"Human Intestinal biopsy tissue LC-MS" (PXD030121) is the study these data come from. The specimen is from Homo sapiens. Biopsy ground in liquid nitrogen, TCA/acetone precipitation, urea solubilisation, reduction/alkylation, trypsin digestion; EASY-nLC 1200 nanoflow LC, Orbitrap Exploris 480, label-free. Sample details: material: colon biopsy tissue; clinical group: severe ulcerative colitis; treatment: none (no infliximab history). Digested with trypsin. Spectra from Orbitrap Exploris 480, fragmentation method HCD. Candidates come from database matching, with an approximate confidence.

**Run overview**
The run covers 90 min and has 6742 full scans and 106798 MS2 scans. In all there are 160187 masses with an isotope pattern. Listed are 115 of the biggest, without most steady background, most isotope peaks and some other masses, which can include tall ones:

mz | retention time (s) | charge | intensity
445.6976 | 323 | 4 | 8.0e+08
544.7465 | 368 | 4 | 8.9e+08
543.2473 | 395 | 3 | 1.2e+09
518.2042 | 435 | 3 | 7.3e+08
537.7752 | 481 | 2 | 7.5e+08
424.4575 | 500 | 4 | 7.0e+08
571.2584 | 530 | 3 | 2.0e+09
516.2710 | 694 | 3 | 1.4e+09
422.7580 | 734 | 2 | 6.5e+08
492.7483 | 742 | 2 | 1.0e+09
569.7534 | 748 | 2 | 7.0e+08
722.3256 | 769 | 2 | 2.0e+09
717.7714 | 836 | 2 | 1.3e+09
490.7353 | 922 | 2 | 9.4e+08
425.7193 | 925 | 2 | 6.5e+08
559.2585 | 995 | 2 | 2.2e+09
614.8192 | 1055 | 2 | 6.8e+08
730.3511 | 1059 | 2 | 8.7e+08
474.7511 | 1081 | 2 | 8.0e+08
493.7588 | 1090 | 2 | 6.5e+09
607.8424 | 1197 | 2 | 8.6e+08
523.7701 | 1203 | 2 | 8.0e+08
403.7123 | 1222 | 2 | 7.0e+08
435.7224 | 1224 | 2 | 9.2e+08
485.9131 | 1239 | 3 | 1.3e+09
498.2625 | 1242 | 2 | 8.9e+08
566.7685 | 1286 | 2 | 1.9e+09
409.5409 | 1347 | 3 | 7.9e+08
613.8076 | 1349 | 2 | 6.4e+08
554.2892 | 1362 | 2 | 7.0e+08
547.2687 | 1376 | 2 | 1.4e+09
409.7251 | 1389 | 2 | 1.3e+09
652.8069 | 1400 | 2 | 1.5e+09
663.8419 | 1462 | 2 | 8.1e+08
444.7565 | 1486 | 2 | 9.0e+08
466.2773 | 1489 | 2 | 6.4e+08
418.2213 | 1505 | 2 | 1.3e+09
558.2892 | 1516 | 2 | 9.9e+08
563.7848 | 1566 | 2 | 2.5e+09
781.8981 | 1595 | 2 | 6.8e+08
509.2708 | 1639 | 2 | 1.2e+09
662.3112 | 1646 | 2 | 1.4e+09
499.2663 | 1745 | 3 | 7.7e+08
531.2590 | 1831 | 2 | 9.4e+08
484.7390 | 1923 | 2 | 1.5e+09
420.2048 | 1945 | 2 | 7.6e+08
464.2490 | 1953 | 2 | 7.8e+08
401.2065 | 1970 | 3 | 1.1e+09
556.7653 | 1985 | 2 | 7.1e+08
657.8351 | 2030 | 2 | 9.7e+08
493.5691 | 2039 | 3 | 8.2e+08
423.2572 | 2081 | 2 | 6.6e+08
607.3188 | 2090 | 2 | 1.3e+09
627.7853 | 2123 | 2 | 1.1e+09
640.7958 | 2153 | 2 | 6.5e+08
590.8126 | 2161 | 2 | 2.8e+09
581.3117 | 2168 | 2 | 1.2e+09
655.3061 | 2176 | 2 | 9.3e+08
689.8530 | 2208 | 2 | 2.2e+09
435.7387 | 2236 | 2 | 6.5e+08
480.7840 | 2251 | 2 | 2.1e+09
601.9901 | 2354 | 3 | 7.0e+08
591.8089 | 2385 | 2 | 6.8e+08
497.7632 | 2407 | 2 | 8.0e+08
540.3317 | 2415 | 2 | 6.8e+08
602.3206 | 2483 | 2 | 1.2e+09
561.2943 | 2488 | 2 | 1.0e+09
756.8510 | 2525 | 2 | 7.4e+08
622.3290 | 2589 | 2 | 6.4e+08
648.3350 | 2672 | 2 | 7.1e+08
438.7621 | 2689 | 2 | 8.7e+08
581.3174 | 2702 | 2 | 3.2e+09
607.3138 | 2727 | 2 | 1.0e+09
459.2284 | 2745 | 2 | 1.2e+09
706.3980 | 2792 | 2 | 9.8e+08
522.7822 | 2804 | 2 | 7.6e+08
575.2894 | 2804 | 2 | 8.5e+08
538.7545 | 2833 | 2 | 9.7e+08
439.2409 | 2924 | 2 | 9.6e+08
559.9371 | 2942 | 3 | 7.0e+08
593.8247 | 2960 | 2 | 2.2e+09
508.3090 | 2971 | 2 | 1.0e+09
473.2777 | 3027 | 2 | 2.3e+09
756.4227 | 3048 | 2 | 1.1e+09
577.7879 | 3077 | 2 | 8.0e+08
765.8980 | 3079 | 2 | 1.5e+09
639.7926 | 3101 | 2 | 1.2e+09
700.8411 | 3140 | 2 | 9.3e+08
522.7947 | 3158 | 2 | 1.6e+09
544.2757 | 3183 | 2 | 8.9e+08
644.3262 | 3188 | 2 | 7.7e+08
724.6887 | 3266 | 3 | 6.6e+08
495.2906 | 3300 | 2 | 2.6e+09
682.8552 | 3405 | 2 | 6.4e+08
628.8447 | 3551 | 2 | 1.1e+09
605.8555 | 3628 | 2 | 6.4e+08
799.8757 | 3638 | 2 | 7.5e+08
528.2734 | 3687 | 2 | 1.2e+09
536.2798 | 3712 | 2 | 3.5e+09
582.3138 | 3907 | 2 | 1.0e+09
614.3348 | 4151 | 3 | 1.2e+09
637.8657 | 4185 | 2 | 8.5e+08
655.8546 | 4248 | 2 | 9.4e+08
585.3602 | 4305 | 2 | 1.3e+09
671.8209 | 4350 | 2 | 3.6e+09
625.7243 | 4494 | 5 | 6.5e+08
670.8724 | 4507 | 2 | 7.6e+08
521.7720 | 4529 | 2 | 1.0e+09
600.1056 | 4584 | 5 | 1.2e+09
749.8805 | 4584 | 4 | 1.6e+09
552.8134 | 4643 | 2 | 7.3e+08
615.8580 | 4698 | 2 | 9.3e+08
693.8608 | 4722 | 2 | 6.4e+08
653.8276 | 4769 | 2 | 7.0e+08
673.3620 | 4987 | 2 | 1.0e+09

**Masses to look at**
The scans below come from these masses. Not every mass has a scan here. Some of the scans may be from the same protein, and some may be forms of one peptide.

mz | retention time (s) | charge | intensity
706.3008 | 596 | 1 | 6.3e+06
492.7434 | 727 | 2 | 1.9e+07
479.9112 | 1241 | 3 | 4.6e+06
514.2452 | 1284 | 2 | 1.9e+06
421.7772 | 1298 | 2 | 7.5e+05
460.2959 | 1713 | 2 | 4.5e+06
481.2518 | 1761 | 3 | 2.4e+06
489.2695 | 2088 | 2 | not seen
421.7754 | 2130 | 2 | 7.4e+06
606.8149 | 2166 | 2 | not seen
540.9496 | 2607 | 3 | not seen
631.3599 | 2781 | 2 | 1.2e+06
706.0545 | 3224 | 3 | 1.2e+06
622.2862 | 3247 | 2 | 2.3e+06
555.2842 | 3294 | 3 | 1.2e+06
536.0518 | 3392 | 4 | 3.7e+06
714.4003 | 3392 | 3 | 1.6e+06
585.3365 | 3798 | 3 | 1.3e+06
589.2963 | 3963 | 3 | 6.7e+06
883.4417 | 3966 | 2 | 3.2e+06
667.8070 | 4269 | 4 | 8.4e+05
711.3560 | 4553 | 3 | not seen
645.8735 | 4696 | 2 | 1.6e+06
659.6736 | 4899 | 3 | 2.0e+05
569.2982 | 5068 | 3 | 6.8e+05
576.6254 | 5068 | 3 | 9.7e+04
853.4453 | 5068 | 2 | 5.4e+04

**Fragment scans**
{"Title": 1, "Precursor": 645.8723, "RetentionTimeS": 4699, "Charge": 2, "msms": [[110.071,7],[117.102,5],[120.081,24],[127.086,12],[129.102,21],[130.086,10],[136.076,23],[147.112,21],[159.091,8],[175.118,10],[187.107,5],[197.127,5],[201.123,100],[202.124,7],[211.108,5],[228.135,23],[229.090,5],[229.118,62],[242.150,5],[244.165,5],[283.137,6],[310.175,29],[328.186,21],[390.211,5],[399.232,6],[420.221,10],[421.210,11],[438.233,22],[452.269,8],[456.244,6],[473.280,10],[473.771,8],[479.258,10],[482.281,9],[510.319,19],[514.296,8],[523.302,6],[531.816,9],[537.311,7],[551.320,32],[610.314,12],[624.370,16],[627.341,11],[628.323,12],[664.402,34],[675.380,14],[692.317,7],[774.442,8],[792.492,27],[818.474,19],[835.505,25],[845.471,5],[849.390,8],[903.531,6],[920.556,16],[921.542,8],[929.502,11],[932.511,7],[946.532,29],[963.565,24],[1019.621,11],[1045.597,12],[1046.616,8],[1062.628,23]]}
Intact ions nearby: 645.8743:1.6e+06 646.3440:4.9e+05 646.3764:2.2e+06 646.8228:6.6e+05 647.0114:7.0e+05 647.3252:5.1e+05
Top candidate: DIVQK(carb)LLQYK
Match probability: 0.90
Source protein: Scaffold protein ILK (ILK, Q13418)
Ion assignments: 201.12 = a2, 229.12 = b2, 664.40 = y5, 551.32 = y4, 946.53 = y7-NH3, 310.18 = y2, 835.51 = y6, 963.57 = y7, 1062.63 = y8, 136.08 = imm(Y), 228.14 = int. VQ, 438.23 = y3, 129.10 = y1-H2O, 328.19 = b3, 147.11 = y1, 818.47 = y6-NH3, 610.31 = b5-NH3, 1045.60 = y8-NH3, 421.21 = y3-NH3, 627.34 = b5, 420.22 = y3-H2O, 130.09 = y1-NH3, 482.28 = y7++, 531.82 = y8++, 473.77 = y7-NH3++, 202.12 = a2 isotope, 456.24 = b4, 399.23 = int. VQK(carb), 523.30 = y8-NH3++, 242.15 = int. LQ, 211.11 = b2-H2O

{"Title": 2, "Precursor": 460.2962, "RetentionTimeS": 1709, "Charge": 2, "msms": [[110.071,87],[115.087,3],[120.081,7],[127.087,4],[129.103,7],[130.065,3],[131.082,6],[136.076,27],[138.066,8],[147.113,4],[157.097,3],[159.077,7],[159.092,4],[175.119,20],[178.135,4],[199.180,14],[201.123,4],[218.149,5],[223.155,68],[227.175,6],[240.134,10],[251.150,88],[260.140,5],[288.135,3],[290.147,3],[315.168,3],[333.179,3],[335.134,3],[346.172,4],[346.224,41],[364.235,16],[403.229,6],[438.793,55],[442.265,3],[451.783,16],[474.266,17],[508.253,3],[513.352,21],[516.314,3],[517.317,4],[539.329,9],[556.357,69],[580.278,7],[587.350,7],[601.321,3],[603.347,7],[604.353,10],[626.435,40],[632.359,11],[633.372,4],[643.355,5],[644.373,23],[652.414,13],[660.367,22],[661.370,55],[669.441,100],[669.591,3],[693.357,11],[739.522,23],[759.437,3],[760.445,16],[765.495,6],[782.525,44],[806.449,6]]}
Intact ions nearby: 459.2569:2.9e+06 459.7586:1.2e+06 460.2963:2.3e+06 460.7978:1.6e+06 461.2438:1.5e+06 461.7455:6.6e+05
Top candidate: HLLPK(carb)IR
Match probability: 0.80
Alternative assignments: HLIPKGVR [0.05]
Source protein: 6-phosphogluconate dehydrogenase, decarboxylating (PGD, P52209), if the peptide is right
Ion assignments for the leading candidate: 669.44 = y5, 251.15 = b2, 110.07 = imm(H), 556.36 = y4, 223.16 = a2, 782.53 = y6, 346.22 = b3-H2O, 175.12 = y1, 364.24 = b3, 451.78 = p-NH3++, 199.18 = int. LL-CO, 652.41 = y5-NH3, 539.33 = y4-NH3, 227.18 = int. LL, 765.50 = y6-NH3

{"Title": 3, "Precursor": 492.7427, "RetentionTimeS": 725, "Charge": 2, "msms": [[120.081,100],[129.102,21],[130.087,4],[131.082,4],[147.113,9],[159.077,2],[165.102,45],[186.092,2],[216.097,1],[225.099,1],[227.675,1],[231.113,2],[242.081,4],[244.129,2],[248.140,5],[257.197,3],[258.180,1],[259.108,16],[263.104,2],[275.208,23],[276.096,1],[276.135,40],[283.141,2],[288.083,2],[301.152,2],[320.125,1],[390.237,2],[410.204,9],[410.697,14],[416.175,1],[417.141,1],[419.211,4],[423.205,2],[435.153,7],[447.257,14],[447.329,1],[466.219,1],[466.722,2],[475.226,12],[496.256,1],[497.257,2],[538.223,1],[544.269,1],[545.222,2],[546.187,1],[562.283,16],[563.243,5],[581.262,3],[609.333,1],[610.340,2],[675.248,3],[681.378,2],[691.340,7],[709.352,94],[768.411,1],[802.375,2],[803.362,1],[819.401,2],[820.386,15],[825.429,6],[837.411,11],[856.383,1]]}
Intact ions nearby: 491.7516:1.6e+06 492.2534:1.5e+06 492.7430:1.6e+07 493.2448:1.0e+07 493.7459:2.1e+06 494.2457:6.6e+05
Top candidate: FQFDGDKK
Match probability: 0.99
Source protein: 6-phosphogluconate dehydrogenase, decarboxylating (PGD, P52209)
Ion assignments: 120.08 = imm(F), 709.35 = y6, 276.14 = b2, 275.21 = y2, 129.10 = y1-H2O, 259.11 = b2-NH3, 562.28 = y5, 820.39 = y7-NH3, 410.70 = y7-NH3++, 447.26 = y4, 837.41 = y7, 147.11 = y1, 410.20 = y7-H2O++, 691.34 = y6-H2O, 435.15 = int. FDGD, 248.14 = a2, 419.21 = y7++, 130.09 = y1-NH3, 257.20 = y2-H2O, 819.40 = y7-H2O, 244.13 = int. DK, 301.15 = int. GDK, 288.08 = int. DGD, 390.24 = y3, 263.10 = int. FD, 423.21 = b3, 258.18 = y2-NH3, 544.27 = y5-H2O, 320.13 = int. FDG, 416.18 = int. DGDK

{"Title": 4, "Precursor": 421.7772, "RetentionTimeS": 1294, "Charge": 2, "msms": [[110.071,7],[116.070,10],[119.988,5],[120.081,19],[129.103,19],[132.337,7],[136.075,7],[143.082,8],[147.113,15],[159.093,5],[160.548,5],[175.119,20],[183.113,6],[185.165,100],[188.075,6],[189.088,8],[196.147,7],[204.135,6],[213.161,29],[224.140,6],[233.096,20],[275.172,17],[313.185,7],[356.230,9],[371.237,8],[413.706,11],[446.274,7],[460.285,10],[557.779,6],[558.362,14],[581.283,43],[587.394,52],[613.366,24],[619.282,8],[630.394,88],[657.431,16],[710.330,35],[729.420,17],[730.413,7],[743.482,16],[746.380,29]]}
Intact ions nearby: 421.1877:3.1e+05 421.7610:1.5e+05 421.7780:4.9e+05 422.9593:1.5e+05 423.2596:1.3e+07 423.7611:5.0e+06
Top candidate: VIALK(carb)AGK
Match probability: 0.90
Source protein: Clathrin heavy chain 1 (CLTC, Q00610) (or a close relative)
Ion assignments: 185.17 = a2, 630.39 = y6, 213.16 = b2, 613.37 = y6-NH3, 129.10 = y1-H2O, 275.17 = y3, 743.48 = y7, 147.11 = y1, 356.23 = int. ALK(carb), 446.27 = y4, 204.14 = y2

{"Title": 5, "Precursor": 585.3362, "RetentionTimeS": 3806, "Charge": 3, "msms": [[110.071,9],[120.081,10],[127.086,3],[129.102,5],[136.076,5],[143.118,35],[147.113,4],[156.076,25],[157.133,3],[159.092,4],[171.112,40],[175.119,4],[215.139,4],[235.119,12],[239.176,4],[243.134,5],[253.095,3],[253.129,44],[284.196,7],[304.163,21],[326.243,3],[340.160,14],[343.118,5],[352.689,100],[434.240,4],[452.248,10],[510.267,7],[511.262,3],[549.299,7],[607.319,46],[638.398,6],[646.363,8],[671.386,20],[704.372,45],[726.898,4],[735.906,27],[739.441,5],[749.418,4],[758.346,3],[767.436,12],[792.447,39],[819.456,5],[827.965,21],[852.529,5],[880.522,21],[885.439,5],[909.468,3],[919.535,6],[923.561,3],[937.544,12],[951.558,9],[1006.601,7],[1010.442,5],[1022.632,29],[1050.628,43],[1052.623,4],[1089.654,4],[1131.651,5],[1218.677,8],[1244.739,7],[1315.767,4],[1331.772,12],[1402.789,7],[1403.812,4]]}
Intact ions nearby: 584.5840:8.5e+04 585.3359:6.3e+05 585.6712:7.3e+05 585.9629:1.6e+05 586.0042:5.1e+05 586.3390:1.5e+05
Top candidate: VALEGLRPTIPPGISPH
Match probability: 0.99
Source protein: Scaffold protein ILK (ILK, Q13418)
Ion assignments: 352.69 = y7++, 607.32 = y6, 704.37 = y7, 253.13 = y2, 1050.63 = b10, 171.11 = b2, 792.45 = y15++, 143.12 = a2, 1022.63 = a10, 735.91 = y14++, 156.08 = y1, 827.97 = y16++, 304.16 = y6++, 671.39 = y13++, 340.16 = y3, 235.12 = y2-H2O, 937.54 = b9, 452.25 = b5-H2O, 110.07 = imm(H), 284.20 = b3, 1244.74 = b12, 510.27 = y5, 549.30 = int. PPGISP, 919.54 = b9-H2O, 739.44 = b7, 243.13 = int. LE, 819.46 = y16-NH3++, 726.90 = y14-H2O++, 215.14 = int. TI

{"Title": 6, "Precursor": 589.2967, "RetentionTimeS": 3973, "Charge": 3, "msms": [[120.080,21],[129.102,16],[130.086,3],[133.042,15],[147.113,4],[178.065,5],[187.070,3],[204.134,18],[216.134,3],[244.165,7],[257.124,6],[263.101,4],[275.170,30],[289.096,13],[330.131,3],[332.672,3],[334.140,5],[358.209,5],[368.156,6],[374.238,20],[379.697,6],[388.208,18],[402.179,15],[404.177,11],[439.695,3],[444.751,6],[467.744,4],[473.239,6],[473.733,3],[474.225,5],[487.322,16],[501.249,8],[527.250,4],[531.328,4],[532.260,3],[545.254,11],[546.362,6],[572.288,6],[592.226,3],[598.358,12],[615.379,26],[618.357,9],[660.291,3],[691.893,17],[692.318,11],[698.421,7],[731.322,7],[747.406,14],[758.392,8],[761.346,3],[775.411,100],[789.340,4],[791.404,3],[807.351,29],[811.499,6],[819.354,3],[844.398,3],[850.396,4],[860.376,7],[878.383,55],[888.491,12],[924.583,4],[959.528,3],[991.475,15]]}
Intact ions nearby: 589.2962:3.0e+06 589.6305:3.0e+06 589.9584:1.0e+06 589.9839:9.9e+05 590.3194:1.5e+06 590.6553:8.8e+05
Top candidate: SKEEAFDAIC(cam)QLVAGK
Match probability: 0.99
Source protein: Tubulin polymerization-promoting protein family member 3 (TPPP3, Q9BW30)
Ion assignments: 775.41 = y7, 878.38 = b8, 275.17 = y3, 807.35 = b7, 615.38 = y6, 120.08 = imm(F), 374.24 = y4, 204.13 = y2, 388.21 = y7++, 129.10 = y1-H2O, 487.32 = y5, 991.48 = b9, 133.04 = imm(C(cam)), 402.18 = int. IC(cam)Q, 289.10 = int. C(cam)Q, 598.36 = y6-NH3, 888.49 = y8, 404.18 = b7++, 692.32 = b6, 545.25 = b5, 501.25 = int. C(cam)QLV, 758.39 = y7-NH3, 244.17 = y5++, 860.38 = b8-H2O, 379.70 = y7-NH3++, 444.75 = y8++, 474.23 = b4, 334.14 = int. AFD, 147.11 = y1, 527.25 = b5-H2O, 263.10 = int. FD, 850.40 = a8, 789.34 = b7-H2O, 216.13 = b2, 959.53 = y9, 130.09 = y1-NH3, 439.70 = b8++, 330.13 = int. EEA
Likely co-fragmented peptide: EGAQFSSHLINLLNPK [z=3] - 187.07 = b2, 358.21 = y3, 698.42 = y6, 811.50 = y7, 924.58 = y8

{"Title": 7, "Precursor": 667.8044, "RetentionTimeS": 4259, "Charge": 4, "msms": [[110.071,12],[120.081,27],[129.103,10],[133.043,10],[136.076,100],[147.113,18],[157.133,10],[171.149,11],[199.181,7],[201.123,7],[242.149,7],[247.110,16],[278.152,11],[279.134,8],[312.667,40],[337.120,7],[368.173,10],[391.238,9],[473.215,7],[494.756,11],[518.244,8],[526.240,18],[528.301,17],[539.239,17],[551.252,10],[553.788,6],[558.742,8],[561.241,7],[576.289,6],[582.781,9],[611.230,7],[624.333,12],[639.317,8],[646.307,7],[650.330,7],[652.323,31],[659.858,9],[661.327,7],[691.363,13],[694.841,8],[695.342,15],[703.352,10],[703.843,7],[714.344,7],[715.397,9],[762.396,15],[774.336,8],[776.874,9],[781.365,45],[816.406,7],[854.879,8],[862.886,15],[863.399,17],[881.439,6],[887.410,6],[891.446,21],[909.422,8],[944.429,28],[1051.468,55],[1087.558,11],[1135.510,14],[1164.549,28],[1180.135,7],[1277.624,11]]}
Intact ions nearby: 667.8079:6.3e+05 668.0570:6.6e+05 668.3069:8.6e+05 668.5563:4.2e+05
Top candidate: MVHNGIEYGDM(ox)QLIC(cam)EAYHLMK
Match probability: 0.99
Source protein: 6-phosphogluconate dehydrogenase, decarboxylating (PGD, P52209)
Ion assignments: 136.08 = imm(Y), 1051.47 = y8, 781.37 = b7, 652.32 = b6, 944.43 = b8, 1164.55 = y9, 891.45 = y7, 526.24 = y8++, 147.11 = y1, 539.24 = b5, 528.30 = y4, 862.89 = y14++, 762.40 = y6, 691.36 = y5, 110.07 = imm(H), 278.15 = y2, 1277.62 = y10, 703.35 = y11++, 133.04 = imm(C(cam)), 368.17 = b3, 129.10 = y1-H2O, 582.78 = y9++, 776.87 = y12++, 391.24 = y3, 518.24 = y12+++, 558.74 = b10++, 694.84 = y11-NH3++, 639.32 = y10++, 242.15 = int. QL

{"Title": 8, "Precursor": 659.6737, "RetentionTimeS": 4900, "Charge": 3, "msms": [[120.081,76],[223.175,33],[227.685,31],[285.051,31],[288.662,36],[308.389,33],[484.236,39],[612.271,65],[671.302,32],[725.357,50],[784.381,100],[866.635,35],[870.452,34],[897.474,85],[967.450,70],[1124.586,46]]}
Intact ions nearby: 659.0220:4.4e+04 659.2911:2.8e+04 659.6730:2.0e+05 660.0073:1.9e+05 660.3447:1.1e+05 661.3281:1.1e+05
Top candidate: DRNPELQNLLLDDFFK
Match probability: 0.90
Source protein: 6-phosphogluconate dehydrogenase, decarboxylating (PGD, P52209)
Ion assignments: 784.38 = y6, 897.47 = y7, 120.08 = imm(F), 967.45 = b8, 612.27 = b5, 725.36 = b6, 1124.59 = y9, 484.24 = b8++, 671.30 = y5

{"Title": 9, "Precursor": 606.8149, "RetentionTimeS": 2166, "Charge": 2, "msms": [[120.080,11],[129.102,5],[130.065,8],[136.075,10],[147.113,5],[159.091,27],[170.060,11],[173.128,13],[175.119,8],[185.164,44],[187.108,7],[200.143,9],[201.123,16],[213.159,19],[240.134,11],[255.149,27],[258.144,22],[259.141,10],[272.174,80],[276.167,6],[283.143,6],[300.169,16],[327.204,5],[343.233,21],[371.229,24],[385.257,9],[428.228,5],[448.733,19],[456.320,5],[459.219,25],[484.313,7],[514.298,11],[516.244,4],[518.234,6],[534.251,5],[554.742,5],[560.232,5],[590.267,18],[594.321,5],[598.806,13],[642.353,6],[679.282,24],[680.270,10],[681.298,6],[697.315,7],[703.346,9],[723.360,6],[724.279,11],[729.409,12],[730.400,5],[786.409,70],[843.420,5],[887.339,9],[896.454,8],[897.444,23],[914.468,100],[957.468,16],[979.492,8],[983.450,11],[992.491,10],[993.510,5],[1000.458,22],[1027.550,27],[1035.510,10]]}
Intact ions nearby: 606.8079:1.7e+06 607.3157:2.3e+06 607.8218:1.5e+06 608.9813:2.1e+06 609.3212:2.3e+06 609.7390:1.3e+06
Top candidate: VINYEEFK(carb)K
Match probability: 0.40
Source protein: Tubulin polymerization-promoting protein family member 3 (TPPP3, Q9BW30), if the peptide is right
Ion assignments: 185.16 = a2, 1000.46 = y7, 213.16 = b2, 120.08 = imm(F), 983.45 = y7-NH3, 136.08 = imm(Y), 723.36 = y5, 147.11 = y1, 129.10 = y1-H2O, 327.20 = b3, 594.32 = y4

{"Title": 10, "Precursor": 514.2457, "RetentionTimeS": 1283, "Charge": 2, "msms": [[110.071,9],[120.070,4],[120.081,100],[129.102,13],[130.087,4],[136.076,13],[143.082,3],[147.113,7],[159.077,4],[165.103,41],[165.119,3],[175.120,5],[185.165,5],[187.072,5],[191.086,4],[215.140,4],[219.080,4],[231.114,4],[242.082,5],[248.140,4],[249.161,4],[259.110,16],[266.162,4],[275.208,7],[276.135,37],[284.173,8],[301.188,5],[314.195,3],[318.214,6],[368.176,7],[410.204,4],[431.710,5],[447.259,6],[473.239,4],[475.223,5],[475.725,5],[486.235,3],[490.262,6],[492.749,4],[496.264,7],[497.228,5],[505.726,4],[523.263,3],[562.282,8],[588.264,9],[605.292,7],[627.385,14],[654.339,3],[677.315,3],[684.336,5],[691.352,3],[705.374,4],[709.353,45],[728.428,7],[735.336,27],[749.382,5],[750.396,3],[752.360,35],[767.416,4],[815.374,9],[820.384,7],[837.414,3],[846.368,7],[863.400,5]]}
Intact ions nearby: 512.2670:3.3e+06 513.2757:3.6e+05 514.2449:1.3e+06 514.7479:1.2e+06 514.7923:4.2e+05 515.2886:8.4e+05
Relative to scan 3, this peptide measures about 43.01 Da heavier. Recurring here: that scan's b2 and y1. Shifted by that mass: that scan's y2 to 318.21, y4 to 490.26, y5 to 605.29, y6 to 752.36.
Top candidate: FQFDGDK(carb)K
Match probability: 0.90
Source protein: 6-phosphogluconate dehydrogenase, decarboxylating (PGD, P52209)
Ion assignments: 120.08 = imm(F), 276.14 = b2, 752.36 = y6, 735.34 = y6-NH3, 259.11 = b2-NH3, 129.10 = y1-H2O, 588.26 = y5-NH3, 147.11 = y1, 605.29 = y5, 490.26 = y4, 318.21 = y2, 431.71 = y7-H2O++, 863.40 = y7-NH3, 301.19 = y2-NH3, 248.14 = a2, 473.24 = y4-NH3, 130.09 = y1-NH3

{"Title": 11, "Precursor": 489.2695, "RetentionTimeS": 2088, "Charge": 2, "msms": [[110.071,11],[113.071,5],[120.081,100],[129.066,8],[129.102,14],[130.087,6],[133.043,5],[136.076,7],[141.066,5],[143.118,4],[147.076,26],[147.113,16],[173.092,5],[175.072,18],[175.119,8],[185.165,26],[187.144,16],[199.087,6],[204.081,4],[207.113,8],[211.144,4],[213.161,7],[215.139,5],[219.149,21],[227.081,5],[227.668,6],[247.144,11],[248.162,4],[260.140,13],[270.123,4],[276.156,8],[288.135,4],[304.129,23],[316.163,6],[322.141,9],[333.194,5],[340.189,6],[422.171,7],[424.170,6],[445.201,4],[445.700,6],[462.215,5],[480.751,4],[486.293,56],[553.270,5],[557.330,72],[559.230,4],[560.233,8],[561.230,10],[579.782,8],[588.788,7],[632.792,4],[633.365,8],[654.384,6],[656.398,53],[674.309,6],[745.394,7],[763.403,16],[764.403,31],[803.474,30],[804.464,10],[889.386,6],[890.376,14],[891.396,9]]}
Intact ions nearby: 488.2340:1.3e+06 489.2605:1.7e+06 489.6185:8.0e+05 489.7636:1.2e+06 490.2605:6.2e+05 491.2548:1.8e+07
Top candidate: SSFVAPLEK
Match probability: 0.99
Source protein: Pigment epithelium-derived factor (SERPINF1, P36955)
Ion assignments: 120.08 = imm(F), 557.33 = y5, 486.29 = y4, 656.40 = y6, 803.47 = y7, 147.08 = a2, 304.13 = b3-H2O, 219.15 = int. FV-CO, 175.07 = b2, 147.11 = y1, 129.10 = y1-H2O, 247.14 = int. FV, 322.14 = b3, 276.16 = y2, 340.19 = int. PLE, 130.09 = y1-NH3, 211.14 = int. PL

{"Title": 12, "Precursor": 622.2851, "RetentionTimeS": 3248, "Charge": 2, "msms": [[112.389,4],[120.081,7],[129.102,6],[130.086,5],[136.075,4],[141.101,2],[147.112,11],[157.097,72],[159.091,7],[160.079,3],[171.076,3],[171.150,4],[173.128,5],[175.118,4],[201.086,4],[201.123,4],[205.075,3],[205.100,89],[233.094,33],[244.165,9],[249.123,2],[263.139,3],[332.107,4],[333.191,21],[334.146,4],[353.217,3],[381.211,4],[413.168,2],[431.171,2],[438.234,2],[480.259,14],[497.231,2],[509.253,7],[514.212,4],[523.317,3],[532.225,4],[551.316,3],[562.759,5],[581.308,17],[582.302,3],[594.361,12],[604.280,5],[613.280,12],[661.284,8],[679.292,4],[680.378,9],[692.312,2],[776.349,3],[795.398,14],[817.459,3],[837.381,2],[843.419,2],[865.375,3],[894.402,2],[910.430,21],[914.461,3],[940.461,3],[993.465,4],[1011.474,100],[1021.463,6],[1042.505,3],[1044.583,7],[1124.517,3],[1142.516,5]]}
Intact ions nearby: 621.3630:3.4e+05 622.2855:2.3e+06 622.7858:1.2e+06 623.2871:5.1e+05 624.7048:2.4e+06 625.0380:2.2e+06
Top candidate: TMTDDVTFWK
Match probability: 0.99
Source protein: Clathrin heavy chain 1 (CLTC, Q00610)
Ion assignments: 1011.47 = y8, 205.10 = a2, 233.09 = b2, 333.19 = y2, 910.43 = y7, 581.31 = y4, 480.26 = y3, 795.40 = y6, 613.28 = p-H2O++, 147.11 = y1, 680.38 = y5, 159.09 = imm(W), 120.08 = imm(F), 129.10 = y1-H2O, 562.76 = y9-H2O++, 130.09 = y1-NH3, 173.13 = int. VT-CO, 1142.52 = y9, 332.11 = int. TDD, 201.12 = int. VT, 334.15 = b3, 993.47 = y8-H2O, 1124.52 = y9-H2O, 249.12 = int. TF, 497.23 = y8-H2O++

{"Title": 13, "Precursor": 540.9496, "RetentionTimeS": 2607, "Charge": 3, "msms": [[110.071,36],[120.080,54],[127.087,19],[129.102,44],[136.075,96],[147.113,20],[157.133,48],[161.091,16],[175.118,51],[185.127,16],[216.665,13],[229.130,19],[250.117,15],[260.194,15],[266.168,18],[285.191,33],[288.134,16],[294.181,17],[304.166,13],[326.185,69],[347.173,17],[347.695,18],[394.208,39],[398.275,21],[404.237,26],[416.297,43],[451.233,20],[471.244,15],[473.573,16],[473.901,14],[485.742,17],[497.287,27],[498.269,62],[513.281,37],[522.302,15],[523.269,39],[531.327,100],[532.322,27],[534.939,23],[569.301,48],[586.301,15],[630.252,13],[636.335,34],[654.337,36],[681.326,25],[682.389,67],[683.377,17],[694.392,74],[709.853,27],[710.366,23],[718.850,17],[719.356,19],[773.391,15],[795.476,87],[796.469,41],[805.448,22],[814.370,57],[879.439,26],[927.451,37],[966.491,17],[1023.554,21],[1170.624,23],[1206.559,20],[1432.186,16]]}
Top candidate: ALEHFTDLYDIKR
Match probability: 0.99
Source protein: Clathrin heavy chain 1 (CLTC, Q00610)
Ion assignments: 531.33 = y4, 136.08 = imm(Y), 694.39 = y5, 814.37 = b7, 120.08 = imm(F), 175.12 = y1, 157.13 = a2, 416.30 = y3, 927.45 = b8, 110.07 = imm(H), 654.34 = y10++, 709.85 = y11-H2O++, 404.24 = y6++, 681.33 = b6-H2O, 1170.62 = y9, 534.94 = p-H2O+++, 1023.55 = y8, 451.23 = b4, 719.36 = y11++ isotope, 266.17 = y4++, 347.70 = y5++, 718.85 = y11++, 185.13 = b2

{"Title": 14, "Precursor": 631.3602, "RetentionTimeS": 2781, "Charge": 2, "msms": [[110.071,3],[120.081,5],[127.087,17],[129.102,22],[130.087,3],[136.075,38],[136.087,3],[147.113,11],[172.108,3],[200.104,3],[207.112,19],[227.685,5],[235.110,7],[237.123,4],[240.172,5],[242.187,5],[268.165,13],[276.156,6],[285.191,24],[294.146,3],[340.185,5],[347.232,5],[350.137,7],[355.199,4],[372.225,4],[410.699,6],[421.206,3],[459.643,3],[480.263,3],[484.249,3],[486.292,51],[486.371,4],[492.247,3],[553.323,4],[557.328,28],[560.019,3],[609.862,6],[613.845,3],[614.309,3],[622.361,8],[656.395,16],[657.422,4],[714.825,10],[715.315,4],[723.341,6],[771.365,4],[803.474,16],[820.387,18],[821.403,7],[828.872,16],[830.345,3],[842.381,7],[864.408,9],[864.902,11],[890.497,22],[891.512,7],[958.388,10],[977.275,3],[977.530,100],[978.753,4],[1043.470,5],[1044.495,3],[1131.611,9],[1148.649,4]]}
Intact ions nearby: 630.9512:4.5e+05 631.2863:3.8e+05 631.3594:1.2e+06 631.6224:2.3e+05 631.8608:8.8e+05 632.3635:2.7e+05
Compared with scan 11, the neutral mass is about 284.18 Da heavier. The peaks in common include that scan's y1, y2, y4, y5, y6 and y7.
Top candidate: IK(carb)SSFVAPLEK
Match probability: 0.90
Source protein: Pigment epithelium-derived factor (SERPINF1, P36955)
Ion assignments: 977.53 = y9, 486.29 = y4, 557.33 = y5, 285.19 = b2, 129.10 = y1-H2O, 890.50 = y8, 207.11 = int. SF-CO, 803.47 = y7, 656.40 = y6, 268.17 = b2-NH3, 147.11 = y1, 1131.61 = y10-NH3, 622.36 = p-H2O++, 235.11 = int. SF, 276.16 = y2, 340.19 = int. PLE, 120.08 = imm(F), 355.20 = b3-NH3, 372.23 = b3, 421.21 = int. SSFV, 130.09 = y1-NH3, 480.26 = y9-H2O++

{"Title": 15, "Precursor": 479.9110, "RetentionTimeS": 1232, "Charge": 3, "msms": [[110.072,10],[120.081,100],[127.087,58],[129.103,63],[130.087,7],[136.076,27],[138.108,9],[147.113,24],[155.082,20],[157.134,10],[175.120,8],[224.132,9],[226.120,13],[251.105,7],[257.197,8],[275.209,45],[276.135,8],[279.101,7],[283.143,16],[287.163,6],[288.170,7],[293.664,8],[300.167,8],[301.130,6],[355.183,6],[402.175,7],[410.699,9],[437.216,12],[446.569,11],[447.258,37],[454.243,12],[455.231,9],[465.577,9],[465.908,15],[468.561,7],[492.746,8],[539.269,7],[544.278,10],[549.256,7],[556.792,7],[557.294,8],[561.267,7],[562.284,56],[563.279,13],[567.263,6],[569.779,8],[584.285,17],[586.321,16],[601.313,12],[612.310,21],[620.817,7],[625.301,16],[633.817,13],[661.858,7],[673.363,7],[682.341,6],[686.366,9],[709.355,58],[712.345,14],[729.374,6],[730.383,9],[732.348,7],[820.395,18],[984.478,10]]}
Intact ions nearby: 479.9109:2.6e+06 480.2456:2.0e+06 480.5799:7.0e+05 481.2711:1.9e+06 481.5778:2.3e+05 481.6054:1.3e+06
Compared with scan 3, this peptide measures about 453.24 Da heavier. The peaks in common include that scan's y1, y2, y4, y5 and y6. Shifted by that mass: scan 3's b2 to 729.37 (b6 here).
Top candidate: (carb)-GPQKFQFDGDKK
Match probability: 0.70
Alternative assignments: GPQK(carb)FQFDGDKK [0.15]
Source protein: 6-phosphogluconate dehydrogenase, decarboxylating (PGD, P52209)
Ion assignments for the leading candidate: 120.08 = imm(F), 129.10 = y1-H2O, 709.36 = y6, 562.28 = y5, 275.21 = y2, 447.26 = y4, 147.11 = y1, 612.31 = y10-NH3++, 820.40 = y7-NH3, 584.29 = b5-NH3, 712.35 = b6-NH3, 226.12 = int. PQ, 601.31 = b5, 437.22 = b4-NH3, 454.24 = b4, 446.57 = y11+++, 544.28 = y5-H2O, 984.48 = y8, 138.11 = y2++, 224.13 = y4++, 410.70 = y7-NH3++, 276.14 = int. FQ, 557.29 = y9++ isotope, 492.75 = y8++, 257.20 = y2-H2O, 130.09 = y1-NH3, 556.79 = y9++, 620.82 = y10++, 729.37 = b6, 355.18 = y6++

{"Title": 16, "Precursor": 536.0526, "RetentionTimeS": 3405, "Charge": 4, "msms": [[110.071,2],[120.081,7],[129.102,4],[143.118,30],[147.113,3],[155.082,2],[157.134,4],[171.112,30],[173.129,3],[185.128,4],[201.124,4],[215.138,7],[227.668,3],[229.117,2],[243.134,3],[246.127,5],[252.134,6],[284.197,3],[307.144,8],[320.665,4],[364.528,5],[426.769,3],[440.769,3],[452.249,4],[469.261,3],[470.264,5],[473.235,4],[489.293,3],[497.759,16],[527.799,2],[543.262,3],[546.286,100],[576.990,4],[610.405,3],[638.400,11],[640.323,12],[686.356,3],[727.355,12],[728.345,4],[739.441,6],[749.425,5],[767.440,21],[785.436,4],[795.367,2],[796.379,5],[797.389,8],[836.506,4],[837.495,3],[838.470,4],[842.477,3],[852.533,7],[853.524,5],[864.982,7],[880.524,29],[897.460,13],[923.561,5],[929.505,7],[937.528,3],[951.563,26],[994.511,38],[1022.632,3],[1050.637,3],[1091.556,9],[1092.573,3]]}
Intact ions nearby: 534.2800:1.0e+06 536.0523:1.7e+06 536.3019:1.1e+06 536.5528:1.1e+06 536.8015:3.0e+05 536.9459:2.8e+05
Relative to scan 5, the neutral mass is about 387.19 Da heavier. Recurring here: scan 5's b2, b3, b7 and b10. Moved by the same mass, divided by the ion's charge: scan 5's y2 to 640.32 (y5 here), y3 to 727.36 (y6 here), y5 to 897.46 (y8 here), y6 to 994.51 (y9 here), y6++ to 497.76 (y9++ here).
Top candidate: VALEGLRPTIPPGISPHVC(cam)K
Match probability: 0.99
Source protein: Scaffold protein ILK (ILK, Q13418)
Ion assignments: 546.29 = y10++, 994.51 = y9, 143.12 = a2, 171.11 = b2, 497.76 = y9++, 897.46 = y8, 640.32 = y5, 727.36 = y6, 1091.56 = y10, 307.14 = y2, 929.51 = y17++, 864.98 = y16++, 215.14 = int. TI, 252.13 = int. PPG, 739.44 = b7, 364.53 = y10+++, 470.26 = b5, 452.25 = b5-H2O, 201.12 = int. IS, 185.13 = int. AL, 157.13 = int. AL-CO, 129.10 = y1-H2O, 320.67 = y5++, 836.51 = b8, 576.99 = y16+++, 284.20 = b3, 1050.64 = b10, 147.11 = y1, 1022.63 = a10, 173.13 = int. IS-CO, 243.13 = int. LE, 155.08 = int. PG, 110.07 = imm(H)

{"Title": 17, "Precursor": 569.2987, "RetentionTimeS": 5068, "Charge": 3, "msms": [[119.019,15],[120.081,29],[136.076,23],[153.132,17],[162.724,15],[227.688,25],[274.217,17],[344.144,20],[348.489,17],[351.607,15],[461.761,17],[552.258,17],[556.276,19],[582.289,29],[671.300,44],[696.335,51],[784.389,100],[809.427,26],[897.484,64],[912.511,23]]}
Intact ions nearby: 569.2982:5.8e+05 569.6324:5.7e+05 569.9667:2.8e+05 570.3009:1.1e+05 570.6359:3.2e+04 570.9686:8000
Relative to scan 8, this peptide measures about 271.12 Da lighter. Recurring here: scan 8's y5, y6 and y7. Moved by the same mass: that scan's b8 to 696.34 (b6 here).
Top candidate: NPELQNLLLDDFFK
Match probability: 0.90
Source protein: 6-phosphogluconate dehydrogenase, decarboxylating (PGD, P52209)
Ion assignments: 784.39 = y6, 897.48 = y7, 696.34 = b6, 671.30 = y5, 582.29 = b5, 120.08 = imm(F), 809.43 = b7, 344.14 = int. LDD, 556.28 = y4

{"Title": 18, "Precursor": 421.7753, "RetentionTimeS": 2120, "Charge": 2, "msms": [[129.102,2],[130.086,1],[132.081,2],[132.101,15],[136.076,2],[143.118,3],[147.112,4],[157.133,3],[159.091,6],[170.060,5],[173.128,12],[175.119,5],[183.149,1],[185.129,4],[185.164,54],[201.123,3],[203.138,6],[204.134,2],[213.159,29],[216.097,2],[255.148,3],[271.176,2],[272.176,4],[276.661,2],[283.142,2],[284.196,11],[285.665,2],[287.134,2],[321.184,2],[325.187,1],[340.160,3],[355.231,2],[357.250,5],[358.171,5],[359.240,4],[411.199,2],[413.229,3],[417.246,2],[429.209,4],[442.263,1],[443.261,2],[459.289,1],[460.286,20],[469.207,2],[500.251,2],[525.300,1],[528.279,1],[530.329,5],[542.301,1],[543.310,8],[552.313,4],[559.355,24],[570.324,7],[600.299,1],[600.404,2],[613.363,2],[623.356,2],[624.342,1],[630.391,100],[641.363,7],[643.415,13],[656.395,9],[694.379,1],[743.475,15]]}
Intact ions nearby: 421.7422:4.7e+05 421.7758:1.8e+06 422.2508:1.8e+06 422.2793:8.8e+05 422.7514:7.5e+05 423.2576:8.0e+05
Top candidate: VLAVTAIR
Match probability: 0.90
Source protein: Trifunctional purine biosynthetic protein adenosine-3 (GART, P22102)
Ion assignments: 630.39 = y6, 185.16 = a2, 213.16 = b2, 559.36 = y5, 460.29 = y4, 743.48 = y7, 173.13 = int. VT-CO, 284.20 = b3, 175.12 = y1, 359.24 = y3, 185.13 = int. LA, 201.12 = int. VT, 157.13 = int. LA-CO, 271.18 = y2-NH3, 613.36 = y6-NH3, 443.26 = y4-NH3

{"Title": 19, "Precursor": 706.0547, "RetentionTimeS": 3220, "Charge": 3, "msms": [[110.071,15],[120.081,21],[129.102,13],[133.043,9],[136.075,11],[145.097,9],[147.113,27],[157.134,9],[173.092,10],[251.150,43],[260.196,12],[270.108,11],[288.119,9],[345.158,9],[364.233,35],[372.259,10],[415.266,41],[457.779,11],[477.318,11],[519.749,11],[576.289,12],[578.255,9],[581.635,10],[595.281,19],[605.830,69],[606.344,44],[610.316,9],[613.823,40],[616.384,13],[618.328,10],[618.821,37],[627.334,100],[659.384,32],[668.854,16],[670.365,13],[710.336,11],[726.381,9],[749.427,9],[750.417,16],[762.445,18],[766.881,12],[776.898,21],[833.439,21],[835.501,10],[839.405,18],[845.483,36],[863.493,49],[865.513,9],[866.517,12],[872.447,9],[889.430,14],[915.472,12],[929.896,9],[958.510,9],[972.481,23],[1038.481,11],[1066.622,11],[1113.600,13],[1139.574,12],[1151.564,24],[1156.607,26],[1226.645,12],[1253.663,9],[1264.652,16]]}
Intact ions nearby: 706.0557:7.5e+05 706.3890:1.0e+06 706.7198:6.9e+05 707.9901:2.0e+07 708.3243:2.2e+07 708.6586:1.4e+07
Top candidate: LHIIEVGTPPTGNQPFPK(carb)K
Match probability: 0.85
Source protein: Clathrin heavy chain 1 (CLTC, Q00610)
Ion assignments: 627.33 = y11++, 863.49 = b8, 251.15 = b2, 415.27 = y3, 618.82 = y11-NH3++, 845.48 = b8-H2O, 364.23 = b3, 659.38 = y5, 147.11 = y1, 1156.61 = y10, 120.08 = imm(F), 595.28 = int. PPTGNQ, 762.45 = b7, 668.85 = y12-H2O++, 110.07 = imm(H), 129.10 = y1-H2O, 1139.57 = y10-NH3, 477.32 = b4, 618.33 = y11-H2O++, 835.50 = a8, 1253.66 = y11, 958.51 = y8

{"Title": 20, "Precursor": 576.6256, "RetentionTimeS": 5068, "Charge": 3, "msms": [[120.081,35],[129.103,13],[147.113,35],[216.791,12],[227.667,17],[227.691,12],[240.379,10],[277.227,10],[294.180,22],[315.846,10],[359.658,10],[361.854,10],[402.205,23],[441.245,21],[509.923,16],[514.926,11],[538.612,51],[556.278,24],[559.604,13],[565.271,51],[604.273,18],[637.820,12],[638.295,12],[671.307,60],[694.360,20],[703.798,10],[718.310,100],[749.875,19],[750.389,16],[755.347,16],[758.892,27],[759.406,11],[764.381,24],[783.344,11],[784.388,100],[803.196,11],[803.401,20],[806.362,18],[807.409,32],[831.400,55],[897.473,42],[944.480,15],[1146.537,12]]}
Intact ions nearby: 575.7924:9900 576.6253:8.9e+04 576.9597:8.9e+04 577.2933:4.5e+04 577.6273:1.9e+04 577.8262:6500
Top candidate: no peptide assigned

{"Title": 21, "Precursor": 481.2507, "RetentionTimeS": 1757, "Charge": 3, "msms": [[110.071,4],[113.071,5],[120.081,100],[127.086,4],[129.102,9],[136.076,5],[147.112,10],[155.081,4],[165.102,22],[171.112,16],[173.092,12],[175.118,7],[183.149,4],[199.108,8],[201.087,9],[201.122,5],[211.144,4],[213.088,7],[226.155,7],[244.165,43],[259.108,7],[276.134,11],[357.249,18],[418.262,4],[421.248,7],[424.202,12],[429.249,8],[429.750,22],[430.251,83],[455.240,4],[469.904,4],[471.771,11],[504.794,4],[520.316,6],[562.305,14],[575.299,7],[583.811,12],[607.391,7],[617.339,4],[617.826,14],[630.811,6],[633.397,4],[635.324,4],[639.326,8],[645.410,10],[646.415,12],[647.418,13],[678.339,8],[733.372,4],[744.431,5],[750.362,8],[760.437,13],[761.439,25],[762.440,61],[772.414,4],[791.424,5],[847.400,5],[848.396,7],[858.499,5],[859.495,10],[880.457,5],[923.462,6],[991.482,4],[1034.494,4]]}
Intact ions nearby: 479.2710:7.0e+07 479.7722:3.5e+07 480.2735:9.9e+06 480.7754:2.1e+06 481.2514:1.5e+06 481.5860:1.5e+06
Top candidate: FQDTDGK(carb)HLLPK
Match probability: 0.85
Source protein: 6-phosphogluconate dehydrogenase, decarboxylating (PGD, P52209)
Ion assignments: 120.08 = imm(F), 244.17 = y2, 357.25 = y3, 583.81 = y10++, 276.13 = b2, 147.11 = y1, 129.10 = y1-H2O, 607.39 = y5, 259.11 = b2-NH3, 575.30 = y10-NH3++, 226.16 = y2-H2O, 110.07 = imm(H), 418.26 = y7++

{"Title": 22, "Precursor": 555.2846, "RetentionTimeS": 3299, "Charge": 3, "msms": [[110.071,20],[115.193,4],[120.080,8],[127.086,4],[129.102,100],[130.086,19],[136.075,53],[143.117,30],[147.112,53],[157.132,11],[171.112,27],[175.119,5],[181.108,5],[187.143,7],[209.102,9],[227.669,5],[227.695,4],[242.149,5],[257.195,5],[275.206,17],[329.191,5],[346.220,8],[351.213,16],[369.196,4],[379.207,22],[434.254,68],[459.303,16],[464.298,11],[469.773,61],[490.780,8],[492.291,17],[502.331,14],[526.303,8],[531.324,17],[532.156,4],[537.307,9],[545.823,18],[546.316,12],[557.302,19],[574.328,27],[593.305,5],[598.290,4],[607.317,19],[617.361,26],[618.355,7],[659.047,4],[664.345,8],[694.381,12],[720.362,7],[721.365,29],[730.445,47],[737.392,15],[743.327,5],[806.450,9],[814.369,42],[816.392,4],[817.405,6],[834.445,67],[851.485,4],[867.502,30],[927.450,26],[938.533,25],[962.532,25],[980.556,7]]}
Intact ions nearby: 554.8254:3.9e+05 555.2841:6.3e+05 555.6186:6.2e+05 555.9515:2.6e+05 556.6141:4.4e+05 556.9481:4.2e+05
Against scan 13, this peptide measures about 43.00 Da heavier. Shared peaks include that scan's b7, b8 and y1. Moved by the same mass, divided by the ion's charge: scan 13's y3 to 459.30, y4 to 574.33, y5 to 737.39, y5++ to 369.20.
Top candidate: ALEHFTDLYDIK(carb)R
Match probability: 0.90
Source protein: Clathrin heavy chain 1 (CLTC, Q00610)
Ion assignments: 136.08 = imm(Y), 814.37 = b7, 574.33 = y4, 927.45 = b8, 110.07 = imm(H), 557.30 = y4-NH3, 607.32 = y9++, 459.30 = y3, 737.39 = y5, 157.13 = a2, 120.08 = imm(F), 346.22 = y2, 720.36 = y5-NH3, 175.12 = y1, 329.19 = y2-NH3, 369.20 = y5++, 598.29 = b5

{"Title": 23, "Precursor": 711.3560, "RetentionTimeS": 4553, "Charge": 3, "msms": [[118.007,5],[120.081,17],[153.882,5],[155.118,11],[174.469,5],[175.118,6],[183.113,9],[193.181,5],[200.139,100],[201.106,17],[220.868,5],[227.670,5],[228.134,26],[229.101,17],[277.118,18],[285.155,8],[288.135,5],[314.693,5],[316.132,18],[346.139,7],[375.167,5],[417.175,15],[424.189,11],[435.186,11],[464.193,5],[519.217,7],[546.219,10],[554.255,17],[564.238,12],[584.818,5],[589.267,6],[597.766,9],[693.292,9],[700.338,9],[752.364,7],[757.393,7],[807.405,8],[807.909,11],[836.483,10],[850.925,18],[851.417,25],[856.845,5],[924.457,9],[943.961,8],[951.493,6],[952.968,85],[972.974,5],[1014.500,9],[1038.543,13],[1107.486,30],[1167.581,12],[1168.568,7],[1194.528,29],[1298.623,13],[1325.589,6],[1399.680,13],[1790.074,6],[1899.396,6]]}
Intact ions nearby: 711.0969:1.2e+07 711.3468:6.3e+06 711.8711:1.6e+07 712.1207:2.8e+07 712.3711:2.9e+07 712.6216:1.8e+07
Top candidate: NIGFSTLTMESDKFIC(cam)IR
Match probability: 0.99
Source protein: Clathrin heavy chain 1 (CLTC, Q00610) (or a close relative)
Ion assignments: 200.14 = a2, 952.97 = y16++, 228.13 = b2, 850.93 = y14++, 120.08 = imm(F), 1038.54 = y8, 1399.68 = y11, 1298.62 = y10, 1167.58 = y9, 807.91 = y13++ isotope, 836.48 = y6, 924.46 = y15++, 700.34 = y11++, 807.41 = y13++, 943.96 = y16-H2O++, 285.16 = b3, 175.12 = y1

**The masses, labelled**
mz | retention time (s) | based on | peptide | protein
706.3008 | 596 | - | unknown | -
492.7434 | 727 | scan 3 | FQFDGDKK | PGD
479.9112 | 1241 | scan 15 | (carb)-GPQKFQFDGDKK (site uncertain) | PGD
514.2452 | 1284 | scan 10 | FQFDGDK(carb)K | PGD
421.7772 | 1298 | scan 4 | VIALK(carb)AGK | CLTC (or a close relative)
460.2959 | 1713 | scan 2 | HLLPK(carb)IR (uncertain) | PGD, if the peptide is right
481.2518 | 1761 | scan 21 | FQDTDGK(carb)HLLPK | PGD
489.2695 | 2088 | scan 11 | SSFVAPLEK | SERPINF1
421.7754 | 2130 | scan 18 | VLAVTAIR | GART
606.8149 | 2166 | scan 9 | VINYEEFK(carb)K (only a guess) | TPPP3, if the peptide is right
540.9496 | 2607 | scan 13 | ALEHFTDLYDIKR | CLTC
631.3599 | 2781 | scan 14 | IK(carb)SSFVAPLEK | SERPINF1
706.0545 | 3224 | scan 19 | LHIIEVGTPPTGNQPFPK(carb)K | CLTC
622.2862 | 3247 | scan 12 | TMTDDVTFWK | CLTC
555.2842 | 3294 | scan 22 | ALEHFTDLYDIK(carb)R | CLTC
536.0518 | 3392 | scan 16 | VALEGLRPTIPPGISPHVC(cam)K | ILK
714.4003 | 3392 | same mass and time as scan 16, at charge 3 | VALEGLRPTIPPGISPHVC(cam)K | ILK
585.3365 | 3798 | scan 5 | VALEGLRPTIPPGISPH | ILK
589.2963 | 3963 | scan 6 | SKEEAFDAIC(cam)QLVAGK | TPPP3
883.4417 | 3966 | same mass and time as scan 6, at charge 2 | SKEEAFDAIC(cam)QLVAGK | TPPP3
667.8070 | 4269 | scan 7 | MVHNGIEYGDM(ox)QLIC(cam)EAYHLMK | PGD
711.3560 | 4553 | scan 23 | NIGFSTLTMESDKFIC(cam)IR | CLTC (or a close relative)
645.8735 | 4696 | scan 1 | DIVQK(carb)LLQYK | ILK
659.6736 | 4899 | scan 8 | DRNPELQNLLLDDFFK | PGD
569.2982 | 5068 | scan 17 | NPELQNLLLDDFFK | PGD
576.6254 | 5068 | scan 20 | unknown | -
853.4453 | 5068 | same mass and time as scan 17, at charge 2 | NPELQNLLLDDFFK | PGD

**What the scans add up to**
- Scans 1, 5 and 16: 3 peptides of Scaffold protein ILK (ILK, Q13418). These scans cover residues 81-90 and 404-423 of its 452 residues.
- Scans 3, 7, 8, 10, 15, 17 and 21: 6 peptides of 6-phosphogluconate dehydrogenase, decarboxylating (PGD, P52209). These scans cover residues 185-206, 242-253, 306-317 and 381-396 of its 483 residues. Scan 2 may belong here too.
- Scans 4, 12, 13, 19, 22 and 23: 5 peptides of Clathrin heavy chain 1 (CLTC, Q00610). These scans cover residues 24-41, 79-86, 103-112, 228-246 and 626-638 of its 1675 residues. 2 of the peptides could also come from a close relative.
- Scans 11 and 14: 2 peptides of Pigment epithelium-derived factor (SERPINF1, P36955). These scans cover residues 150-160 of its 418 residues.